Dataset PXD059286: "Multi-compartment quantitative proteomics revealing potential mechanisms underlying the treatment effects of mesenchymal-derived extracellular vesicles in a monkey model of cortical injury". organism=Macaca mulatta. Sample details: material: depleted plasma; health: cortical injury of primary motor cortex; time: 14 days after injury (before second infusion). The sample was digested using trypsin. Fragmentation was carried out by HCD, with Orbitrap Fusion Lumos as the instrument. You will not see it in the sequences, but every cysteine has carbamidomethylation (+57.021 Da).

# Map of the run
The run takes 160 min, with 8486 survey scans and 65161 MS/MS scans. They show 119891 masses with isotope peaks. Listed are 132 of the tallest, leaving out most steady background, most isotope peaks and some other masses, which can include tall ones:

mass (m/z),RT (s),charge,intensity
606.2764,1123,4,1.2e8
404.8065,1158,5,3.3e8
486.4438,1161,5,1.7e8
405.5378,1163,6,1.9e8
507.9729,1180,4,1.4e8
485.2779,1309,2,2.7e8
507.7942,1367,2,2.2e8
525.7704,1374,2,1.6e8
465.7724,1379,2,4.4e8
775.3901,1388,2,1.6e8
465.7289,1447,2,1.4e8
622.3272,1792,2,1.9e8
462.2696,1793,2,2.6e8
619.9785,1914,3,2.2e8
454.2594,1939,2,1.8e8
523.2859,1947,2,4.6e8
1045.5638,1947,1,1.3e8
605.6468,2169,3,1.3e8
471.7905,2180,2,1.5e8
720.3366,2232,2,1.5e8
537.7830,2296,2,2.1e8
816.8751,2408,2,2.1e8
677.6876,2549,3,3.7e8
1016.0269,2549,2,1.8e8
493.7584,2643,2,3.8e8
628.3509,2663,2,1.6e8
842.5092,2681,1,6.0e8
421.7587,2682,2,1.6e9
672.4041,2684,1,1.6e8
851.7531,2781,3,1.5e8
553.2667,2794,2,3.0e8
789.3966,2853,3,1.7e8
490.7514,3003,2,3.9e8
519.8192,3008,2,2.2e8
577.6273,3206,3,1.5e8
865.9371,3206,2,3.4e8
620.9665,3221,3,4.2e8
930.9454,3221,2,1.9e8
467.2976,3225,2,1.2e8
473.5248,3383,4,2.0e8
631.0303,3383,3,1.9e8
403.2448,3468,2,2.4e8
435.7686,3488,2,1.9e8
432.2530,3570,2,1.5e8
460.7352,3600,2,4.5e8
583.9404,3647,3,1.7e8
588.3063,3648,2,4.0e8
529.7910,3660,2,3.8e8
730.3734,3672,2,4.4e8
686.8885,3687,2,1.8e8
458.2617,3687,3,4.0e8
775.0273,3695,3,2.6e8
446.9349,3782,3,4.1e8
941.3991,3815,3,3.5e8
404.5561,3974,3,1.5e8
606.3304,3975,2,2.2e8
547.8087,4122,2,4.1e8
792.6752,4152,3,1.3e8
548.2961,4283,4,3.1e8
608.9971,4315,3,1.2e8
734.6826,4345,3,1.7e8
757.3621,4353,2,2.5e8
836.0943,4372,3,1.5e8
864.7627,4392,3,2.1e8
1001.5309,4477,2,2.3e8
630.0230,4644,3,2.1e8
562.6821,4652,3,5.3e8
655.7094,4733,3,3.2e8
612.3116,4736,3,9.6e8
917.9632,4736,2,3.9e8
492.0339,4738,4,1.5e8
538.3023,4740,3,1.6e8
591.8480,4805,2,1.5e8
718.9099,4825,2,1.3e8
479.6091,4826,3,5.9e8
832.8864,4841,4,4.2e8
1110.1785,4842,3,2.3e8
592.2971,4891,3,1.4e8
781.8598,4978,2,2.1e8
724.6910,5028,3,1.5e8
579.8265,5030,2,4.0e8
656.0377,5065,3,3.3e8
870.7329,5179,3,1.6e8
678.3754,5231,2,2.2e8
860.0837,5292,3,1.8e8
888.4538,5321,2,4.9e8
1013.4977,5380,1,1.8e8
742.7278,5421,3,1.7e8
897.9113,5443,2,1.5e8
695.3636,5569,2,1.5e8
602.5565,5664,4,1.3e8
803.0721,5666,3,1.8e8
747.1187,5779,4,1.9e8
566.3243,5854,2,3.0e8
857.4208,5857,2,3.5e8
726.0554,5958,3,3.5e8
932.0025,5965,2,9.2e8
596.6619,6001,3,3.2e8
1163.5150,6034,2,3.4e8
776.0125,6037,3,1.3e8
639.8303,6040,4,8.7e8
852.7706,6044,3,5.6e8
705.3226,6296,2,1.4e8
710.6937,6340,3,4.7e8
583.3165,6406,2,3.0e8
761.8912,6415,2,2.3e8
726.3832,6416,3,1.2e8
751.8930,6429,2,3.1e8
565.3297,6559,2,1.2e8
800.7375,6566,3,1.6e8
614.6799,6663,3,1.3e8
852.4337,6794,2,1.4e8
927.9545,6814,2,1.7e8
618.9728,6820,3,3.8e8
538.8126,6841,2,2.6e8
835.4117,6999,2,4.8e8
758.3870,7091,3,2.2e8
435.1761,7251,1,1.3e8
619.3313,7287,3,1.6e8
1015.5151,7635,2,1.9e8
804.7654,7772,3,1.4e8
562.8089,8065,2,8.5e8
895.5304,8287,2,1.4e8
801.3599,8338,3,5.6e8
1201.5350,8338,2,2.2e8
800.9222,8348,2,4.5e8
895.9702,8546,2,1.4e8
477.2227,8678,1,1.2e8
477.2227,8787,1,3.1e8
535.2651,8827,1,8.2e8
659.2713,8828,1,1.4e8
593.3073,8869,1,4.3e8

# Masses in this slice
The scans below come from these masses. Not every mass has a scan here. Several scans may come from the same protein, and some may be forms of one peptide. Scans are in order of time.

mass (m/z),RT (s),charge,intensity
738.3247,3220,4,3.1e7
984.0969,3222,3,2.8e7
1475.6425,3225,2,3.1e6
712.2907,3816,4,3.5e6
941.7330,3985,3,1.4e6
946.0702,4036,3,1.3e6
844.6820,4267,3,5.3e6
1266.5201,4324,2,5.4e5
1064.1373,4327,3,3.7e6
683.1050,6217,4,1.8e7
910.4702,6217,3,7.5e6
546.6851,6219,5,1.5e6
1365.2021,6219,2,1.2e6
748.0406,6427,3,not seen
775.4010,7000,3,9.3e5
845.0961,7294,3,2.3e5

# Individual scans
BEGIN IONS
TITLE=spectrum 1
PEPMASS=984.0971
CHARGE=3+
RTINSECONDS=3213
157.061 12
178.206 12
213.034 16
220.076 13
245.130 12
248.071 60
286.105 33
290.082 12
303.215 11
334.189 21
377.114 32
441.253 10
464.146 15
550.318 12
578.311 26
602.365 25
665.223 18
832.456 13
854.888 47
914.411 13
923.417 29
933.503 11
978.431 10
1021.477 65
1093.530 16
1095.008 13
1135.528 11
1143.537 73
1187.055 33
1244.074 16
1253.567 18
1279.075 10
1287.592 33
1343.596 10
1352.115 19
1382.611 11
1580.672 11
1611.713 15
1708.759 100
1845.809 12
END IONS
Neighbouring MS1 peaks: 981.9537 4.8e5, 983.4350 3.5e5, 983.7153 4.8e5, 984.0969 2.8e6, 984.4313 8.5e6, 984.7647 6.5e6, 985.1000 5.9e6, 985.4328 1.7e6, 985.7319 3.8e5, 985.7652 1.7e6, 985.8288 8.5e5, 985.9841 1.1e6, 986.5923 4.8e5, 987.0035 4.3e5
Assigned peaks: y2 +RK 303.215, y5 +GLE 602.365, y7 +TE 832.456, y8 +T 933.503, y9 +C 1093.530, y10 +C 1253.567, y11 +E 1382.611, y14 +GTA 1611.713, y15 +P 1708.759, y15^2+ 854.888, y16 +H 1845.809, y16^2+ 923.417, y18^2+ +PV 1021.477, y19^2+ +F 1095.008, y20^2+ +P 1143.537, y21^2+ +S 1187.055, y22^2+ +N 1244.074, y23^2+ +S 1287.592, y24^2+ +E 1352.115, b2 +SC 248.071, b3 +E 377.114, b4 +S 464.146, b6 +NS 665.223, y16-H2O^2+ 914.411, y23-NH3^2+ 1279.075, y24-NH3^2+ 1343.596, a2 220.076, precursor-NH3^3+ 978.431, internal PF 245.130, internal CE 290.082, internal PVH 334.189, internal PFPV 441.253, internal PFPVH 578.311
Peptide call: SCESNSPFPVHPGTAECCTTEGLERK (prob. 0.99)
Source protein: Vitamin D-binding protein (GC, G7MT44)

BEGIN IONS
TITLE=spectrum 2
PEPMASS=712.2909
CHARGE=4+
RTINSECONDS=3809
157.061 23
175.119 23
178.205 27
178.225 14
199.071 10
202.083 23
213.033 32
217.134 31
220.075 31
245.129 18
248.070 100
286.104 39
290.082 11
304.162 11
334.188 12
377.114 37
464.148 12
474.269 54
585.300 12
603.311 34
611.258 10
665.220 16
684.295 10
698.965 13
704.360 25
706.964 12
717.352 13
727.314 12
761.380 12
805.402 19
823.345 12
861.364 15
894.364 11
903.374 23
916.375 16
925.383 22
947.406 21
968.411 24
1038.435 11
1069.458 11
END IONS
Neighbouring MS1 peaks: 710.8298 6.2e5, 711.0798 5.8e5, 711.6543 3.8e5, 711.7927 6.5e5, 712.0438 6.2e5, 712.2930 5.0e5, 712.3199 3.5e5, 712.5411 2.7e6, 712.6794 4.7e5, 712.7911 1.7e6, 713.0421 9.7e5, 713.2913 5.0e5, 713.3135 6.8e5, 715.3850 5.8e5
Assigned peaks: y1 +R 175.119, y2 +E 304.162, y4 +GL 474.269, y5 +E 603.311, y6 +T 704.360, y7 +T 805.402, b2 +SC 248.070, b3 +E 377.114, b4 +S 464.148, b6 +NS 665.220, y5-H2O 585.300, a2 220.075, internal SN 202.083, internal PF-CO 217.134, internal PF 245.129, internal CE 290.082, internal PVH 334.188
Peptide call: SCESNSPFPVHPGTAECCTTEGLER with an aluminium ion in place of three protons (+23.958 Da); the site is not settled (prob. 0.40)
Source protein: Vitamin D-binding protein (GC, G7MT44), if the peptide is right

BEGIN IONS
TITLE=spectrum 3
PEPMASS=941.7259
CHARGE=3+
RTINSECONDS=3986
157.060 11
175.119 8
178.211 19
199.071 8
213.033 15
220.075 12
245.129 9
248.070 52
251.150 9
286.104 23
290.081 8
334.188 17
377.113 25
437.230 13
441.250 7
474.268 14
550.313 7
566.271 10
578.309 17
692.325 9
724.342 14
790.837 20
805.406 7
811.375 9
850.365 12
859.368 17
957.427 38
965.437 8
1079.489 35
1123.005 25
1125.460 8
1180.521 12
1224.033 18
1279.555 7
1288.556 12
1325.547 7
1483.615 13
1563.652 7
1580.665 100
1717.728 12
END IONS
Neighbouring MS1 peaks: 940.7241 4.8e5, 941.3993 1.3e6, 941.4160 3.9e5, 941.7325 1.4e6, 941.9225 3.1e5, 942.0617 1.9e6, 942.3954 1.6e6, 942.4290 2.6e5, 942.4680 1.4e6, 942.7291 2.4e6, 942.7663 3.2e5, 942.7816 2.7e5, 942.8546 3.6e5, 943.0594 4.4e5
Against scan 1, this peptide measures about 127.11 Da lighter. Recurring here: scan 1's b2 and b3. Shifted by that mass, divided by the ion's charge: that scan's y22^2+ to 1180.521 (y21^2+ here), y23^2+ to 1224.033 (y22^2+ here), y24^2+ to 1288.556 (y23^2+ here).
Assigned peaks: y1 +R 175.119, y4 +GLE 474.268, y7 +TTE 805.406, y8 +C 965.437, y9 +C 1125.460, y11 +AE 1325.547, y13 +GT 1483.615, y14 +P 1580.665, y14^2+ 790.837, y15 +H 1717.728, y15^2+ 859.368, y17^2+ +PV 957.427, y19^2+ +PF 1079.489, y20^2+ +S 1123.005, y21^2+ +N(deam) 1180.521, y22^2+ +S 1224.033, y23^2+ +E 1288.556, b2 +SC 248.070, b3 +E 377.113, y14-NH3 1563.652, y15-H2O^2+ 850.365, y23-H2O^2+ 1279.555, a2 220.075, internal PF 245.129, internal CE 290.081, internal PVH 334.188, internal PFPV 441.250, internal PFPVH 578.309
Peptide call: SCESN(deam)SPFPVHPGTAECCTTEGLER (prob. 0.99)
Source protein: Vitamin D-binding protein (GC, G7MT44)

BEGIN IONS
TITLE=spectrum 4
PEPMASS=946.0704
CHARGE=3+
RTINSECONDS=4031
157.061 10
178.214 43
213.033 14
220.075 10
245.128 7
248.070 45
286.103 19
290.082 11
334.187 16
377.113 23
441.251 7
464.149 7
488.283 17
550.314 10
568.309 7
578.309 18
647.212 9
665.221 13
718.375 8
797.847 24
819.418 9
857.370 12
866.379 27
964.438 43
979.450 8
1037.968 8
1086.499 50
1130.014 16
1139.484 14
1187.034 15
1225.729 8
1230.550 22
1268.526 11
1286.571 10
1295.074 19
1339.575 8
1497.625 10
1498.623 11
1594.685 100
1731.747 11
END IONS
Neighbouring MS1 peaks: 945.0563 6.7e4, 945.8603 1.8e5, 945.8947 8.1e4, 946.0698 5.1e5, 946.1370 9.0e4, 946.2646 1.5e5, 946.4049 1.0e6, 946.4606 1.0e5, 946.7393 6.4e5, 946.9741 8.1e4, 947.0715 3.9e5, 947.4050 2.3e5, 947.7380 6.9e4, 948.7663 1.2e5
Against scan 3, the neutral mass is about 13.03 Da heavier. Shared peaks include scan 3's b2 and b3. Moved by the same mass, divided by the ion's charge: that scan's y21^2+ to 1187.034, y22^2+ to 1230.550, y23^2+ to 1295.074.
Assigned peaks: y4 488.283, y6 +TE 718.375, y7 +T 819.418, y8 +C 979.450, y9 +C 1139.484, y10 +E 1268.526, y14 1594.685, y14^2+ 797.847, y15 +H 1731.747, y15^2+ 866.379, y17^2+ +PV 964.438, y18^2+ +F 1037.968, y19^2+ +P 1086.499, y20^2+ +S 1130.014, y21^2+ +N 1187.034, y22^2+ +S 1230.550, y23^2+ +E 1295.074, b2 +SC 248.070, b3 +E 377.113, b4 +S 464.149, b6 +NS 665.221, b12 1339.575, y15-H2O^2+ 857.370, y23-NH3^2+ 1286.571, b6-H2O 647.212, a2 220.075, internal PF 245.128, internal CE 290.082, internal PVH 334.187, internal PFPV 441.251, internal PFPVH 578.309
Peptide call: SCESNSPFPVHPGTAECCTTEGLE(me)R (prob. 0.70); else SCESNSPFPVHPGTAECCTTEGLER(me) (prob. 0.20)
Too few site-determining ions to place the modification firmly.
Source protein: Vitamin D-binding protein (GC, G7MT44)

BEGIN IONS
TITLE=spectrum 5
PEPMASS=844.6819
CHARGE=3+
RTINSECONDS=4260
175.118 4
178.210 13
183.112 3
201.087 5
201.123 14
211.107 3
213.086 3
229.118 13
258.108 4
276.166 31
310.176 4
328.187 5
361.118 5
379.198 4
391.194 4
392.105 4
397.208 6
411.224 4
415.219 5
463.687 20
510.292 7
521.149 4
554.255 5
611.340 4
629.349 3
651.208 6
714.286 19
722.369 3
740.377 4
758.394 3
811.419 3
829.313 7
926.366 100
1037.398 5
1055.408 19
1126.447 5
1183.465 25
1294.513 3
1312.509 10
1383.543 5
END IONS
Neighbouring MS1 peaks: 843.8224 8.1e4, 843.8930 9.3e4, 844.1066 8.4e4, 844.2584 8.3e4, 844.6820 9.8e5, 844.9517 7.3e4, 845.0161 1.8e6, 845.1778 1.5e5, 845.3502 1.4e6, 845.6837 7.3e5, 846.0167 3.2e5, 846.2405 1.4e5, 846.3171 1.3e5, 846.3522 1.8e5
Assigned peaks: none made
Peptide call: no reliable match

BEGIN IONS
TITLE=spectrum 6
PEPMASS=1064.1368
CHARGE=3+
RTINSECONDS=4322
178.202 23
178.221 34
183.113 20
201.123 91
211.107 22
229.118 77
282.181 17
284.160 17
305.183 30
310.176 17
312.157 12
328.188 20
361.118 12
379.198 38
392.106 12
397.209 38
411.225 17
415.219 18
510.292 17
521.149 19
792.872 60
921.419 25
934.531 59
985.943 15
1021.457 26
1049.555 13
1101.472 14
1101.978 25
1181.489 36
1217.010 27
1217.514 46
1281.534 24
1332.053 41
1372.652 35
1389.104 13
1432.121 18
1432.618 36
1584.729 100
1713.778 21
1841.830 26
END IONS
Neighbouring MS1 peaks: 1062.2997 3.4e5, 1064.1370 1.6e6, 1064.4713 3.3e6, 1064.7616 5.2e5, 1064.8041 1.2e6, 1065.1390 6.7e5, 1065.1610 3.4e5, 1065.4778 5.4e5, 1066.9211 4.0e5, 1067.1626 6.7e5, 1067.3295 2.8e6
Assigned peaks: none made
Peptide call: none found

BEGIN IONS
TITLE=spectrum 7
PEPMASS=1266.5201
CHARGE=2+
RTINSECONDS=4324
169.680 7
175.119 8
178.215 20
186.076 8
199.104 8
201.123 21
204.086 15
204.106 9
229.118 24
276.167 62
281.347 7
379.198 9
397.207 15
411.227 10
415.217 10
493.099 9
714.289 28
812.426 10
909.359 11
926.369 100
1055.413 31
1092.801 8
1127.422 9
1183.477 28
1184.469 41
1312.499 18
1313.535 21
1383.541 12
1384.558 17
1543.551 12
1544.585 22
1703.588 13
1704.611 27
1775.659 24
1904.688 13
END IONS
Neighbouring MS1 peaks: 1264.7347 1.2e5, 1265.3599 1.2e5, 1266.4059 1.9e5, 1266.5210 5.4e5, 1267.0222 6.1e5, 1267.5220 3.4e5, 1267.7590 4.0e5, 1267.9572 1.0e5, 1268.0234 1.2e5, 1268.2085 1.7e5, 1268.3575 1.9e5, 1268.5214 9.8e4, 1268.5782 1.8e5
Assigned peaks: none made
Peptide call: unidentified

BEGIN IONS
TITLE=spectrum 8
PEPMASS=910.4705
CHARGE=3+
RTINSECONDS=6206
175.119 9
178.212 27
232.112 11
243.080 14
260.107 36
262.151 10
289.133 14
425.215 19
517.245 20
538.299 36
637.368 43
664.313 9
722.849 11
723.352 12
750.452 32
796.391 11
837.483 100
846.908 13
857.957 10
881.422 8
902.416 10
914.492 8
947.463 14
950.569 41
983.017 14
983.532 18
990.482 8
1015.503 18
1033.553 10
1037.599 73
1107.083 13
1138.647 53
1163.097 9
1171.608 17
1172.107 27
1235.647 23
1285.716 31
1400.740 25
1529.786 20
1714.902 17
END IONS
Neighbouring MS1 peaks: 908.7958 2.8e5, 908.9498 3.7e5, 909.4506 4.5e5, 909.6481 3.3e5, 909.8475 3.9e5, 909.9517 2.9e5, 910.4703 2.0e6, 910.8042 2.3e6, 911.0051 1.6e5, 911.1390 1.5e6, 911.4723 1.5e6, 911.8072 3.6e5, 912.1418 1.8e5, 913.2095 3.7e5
Assigned peaks: y1 +R 175.119, y2 +S 262.151, y3 +Y 425.215, y4 +L 538.299, y5 +V 637.368, y6 +L 750.452, y7 +S 837.483, y8 +L 950.569, y9 +S 1037.599, y10 +T 1138.647, y11 +F 1285.716, y12 +D 1400.740, y13 +E 1529.786, y15 +GK 1714.902, y15^2+ 857.957, y16^2+ +L 914.492, y17^2+ +H 983.017, y18^2+ +T 1033.553, y19^2+ +F 1107.083, y20^2+ +E 1171.608, y21^2+ +K 1235.647, b2 +VC 260.107, b4 +KE 517.245, b5 +F 664.313, b7 +TH 902.416, b8 +L 1015.503, b12^2+ 722.849, b14^2+ +FT 846.908, b17^2+ +SLS 990.482, y20-NH3^2+ 1163.097, b15-H2O^2+ 881.422, a2 232.112, internal CK 289.133, b12^2+ iso1 723.352, y20^2+ iso1 1172.107
Peptide call: VCKEFTHLGKEDFTSLSLVLYSR (prob. 0.99)
Source protein: Vitamin D-binding protein (GC, G7MT44)

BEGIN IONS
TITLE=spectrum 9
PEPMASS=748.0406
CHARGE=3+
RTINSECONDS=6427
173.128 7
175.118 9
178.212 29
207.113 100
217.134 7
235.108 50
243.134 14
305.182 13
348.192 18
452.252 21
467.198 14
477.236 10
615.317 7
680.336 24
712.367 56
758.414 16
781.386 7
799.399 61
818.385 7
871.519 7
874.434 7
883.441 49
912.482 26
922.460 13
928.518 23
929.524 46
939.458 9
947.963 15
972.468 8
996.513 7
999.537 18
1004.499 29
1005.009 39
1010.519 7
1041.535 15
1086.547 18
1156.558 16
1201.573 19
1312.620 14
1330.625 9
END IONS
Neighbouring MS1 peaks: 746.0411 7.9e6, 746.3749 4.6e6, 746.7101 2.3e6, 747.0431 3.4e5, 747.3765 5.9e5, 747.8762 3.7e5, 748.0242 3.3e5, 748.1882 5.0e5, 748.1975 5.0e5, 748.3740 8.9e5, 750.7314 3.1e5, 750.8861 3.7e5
Assigned peaks: y3 +GTK 305.182, y4 +F 452.252, y5 +Y 615.317, y6 +P 712.367, y7 +S 799.399, y8 +L 912.482, y10 +SS 1086.547, y11 +D 1201.573, y16^2+ 883.441, y17^2+ +E 947.963, y18^2+ +L 1004.499, b2 +SF 235.108, b3 +L 348.192, b4 +E 477.236, b9 1041.535, b10 +D 1156.558, b12 +SS 1330.625, y7-H2O 781.386, y16-H2O^2+ 874.434, y17-NH3^2+ 939.458, b12-H2O 1312.620, a2 207.113, internal LE 243.134, internal PRDPVD 680.336, y18^2+ iso1 1005.009
Peptide call: SFLEPRDPVDSSLSPYFGTK (prob. 0.99)
Source protein: Multiple inositol polyphosphate phosphatase 1 (PAPSS2, F6SM78)

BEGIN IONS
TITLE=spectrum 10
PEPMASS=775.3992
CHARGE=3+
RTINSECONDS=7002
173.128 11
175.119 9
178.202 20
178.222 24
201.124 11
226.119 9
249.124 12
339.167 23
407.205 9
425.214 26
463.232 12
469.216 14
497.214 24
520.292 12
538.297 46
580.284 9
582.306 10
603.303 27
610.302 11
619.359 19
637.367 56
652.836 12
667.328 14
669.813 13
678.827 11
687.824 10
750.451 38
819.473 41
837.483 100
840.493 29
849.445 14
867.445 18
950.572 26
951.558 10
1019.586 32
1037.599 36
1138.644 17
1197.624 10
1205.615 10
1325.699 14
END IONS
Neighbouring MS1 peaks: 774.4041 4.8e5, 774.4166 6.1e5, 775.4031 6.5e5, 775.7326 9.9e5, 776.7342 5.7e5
Against scan 8, this peptide measures about 405.21 Da lighter. Recurring here: that scan's y3, y4, y5, y6, y7, y8, y9 and y10. Moved by the same mass: that scan's b7 to 497.214 (b4 here), b8 to 610.302 (b5 here).
Assigned peaks: y1 +R 175.119, y3 +YS 425.214, y4 +L 538.297, y5 +V 637.367, y6 +L 750.451, y7 +S 837.483, y8 +L 950.572, y9 +S 1037.599, y10 +T 1138.644, b4 497.214, b5 +L 610.302, b6 +G 667.328, b12^2+ 687.824, y3-H2O 407.205, y4-H2O 520.292, y5-H2O 619.359, y7-H2O 819.473, y9-H2O 1019.586, y15-NH3^2+ 849.445, a4 469.216, a5 582.306, internal SL-CO 173.128, internal SL 201.124, internal FT 249.124
Peptide call: (pyro)-EFTHLGKEDFTSLSLVLYSR (prob. 0.60)
Source protein: Vitamin D-binding protein (GC, G7MT44), if the peptide is right

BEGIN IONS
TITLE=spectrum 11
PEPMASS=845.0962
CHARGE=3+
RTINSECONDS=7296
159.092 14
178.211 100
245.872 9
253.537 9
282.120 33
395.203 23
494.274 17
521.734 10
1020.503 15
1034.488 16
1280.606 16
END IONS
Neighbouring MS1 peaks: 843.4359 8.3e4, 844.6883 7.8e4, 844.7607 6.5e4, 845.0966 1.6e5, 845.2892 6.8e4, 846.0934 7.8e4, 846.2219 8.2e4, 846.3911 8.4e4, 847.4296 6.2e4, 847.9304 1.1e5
Assigned peaks: y8 1034.488, y10 +FV 1280.606, b3 +SGH 282.120, b4 +I 395.203, b5 +V 494.274
Peptide call: SGHIVPYASNLIFVLYHCENAK isolated at M+1 (prob. 0.60)
Source protein: Multiple inositol polyphosphate phosphatase 1 (PAPSS2, F6SM78), if the peptide is right

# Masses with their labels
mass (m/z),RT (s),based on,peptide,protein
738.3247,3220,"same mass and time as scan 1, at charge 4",SCESNSPFPVHPGTAECCTTEGLERK,Vitamin D-binding protein (G7MT44)
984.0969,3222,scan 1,SCESNSPFPVHPGTAECCTTEGLERK,Vitamin D-binding protein (G7MT44)
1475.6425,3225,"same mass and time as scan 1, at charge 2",SCESNSPFPVHPGTAECCTTEGLERK,Vitamin D-binding protein (G7MT44)
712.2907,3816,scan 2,"SCESNSPFPVHPGTAECCTTEGLER, carrying an aluminium ion in place of three protons (+23.958 Da) at an undetermined site (only a guess)","Vitamin D-binding protein (G7MT44), if the peptide is right"
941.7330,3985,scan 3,SCESN(deam)SPFPVHPGTAECCTTEGLER,Vitamin D-binding protein (G7MT44)
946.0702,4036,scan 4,SCESNSPFPVHPGTAECCTTEGLE(me)R (site uncertain),Vitamin D-binding protein (G7MT44)
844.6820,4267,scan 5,no label,-
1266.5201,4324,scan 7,no label,-
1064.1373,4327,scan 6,no label,-
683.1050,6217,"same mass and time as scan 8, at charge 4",VCKEFTHLGKEDFTSLSLVLYSR,Vitamin D-binding protein (G7MT44)
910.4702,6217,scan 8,VCKEFTHLGKEDFTSLSLVLYSR,Vitamin D-binding protein (G7MT44)
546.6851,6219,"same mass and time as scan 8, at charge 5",VCKEFTHLGKEDFTSLSLVLYSR,Vitamin D-binding protein (G7MT44)
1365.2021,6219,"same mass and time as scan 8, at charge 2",VCKEFTHLGKEDFTSLSLVLYSR,Vitamin D-binding protein (G7MT44)
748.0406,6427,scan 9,SFLEPRDPVDSSLSPYFGTK,PAPSS2
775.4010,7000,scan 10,(pyro)-EFTHLGKEDFTSLSLVLYSR (uncertain),"Vitamin D-binding protein (G7MT44), if the peptide is right"
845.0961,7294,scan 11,SGHIVPYASNLIFVLYHCENAK isolated at M+1 (uncertain),"PAPSS2, if the peptide is right"

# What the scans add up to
- Scans 1, 3, 4 and 8: 3 peptides of Vitamin D-binding protein (GC, G7MT44). These scans cover residues 44-66 and 111-136 of its 490 residues. Scans 2 and 10 may belong here too.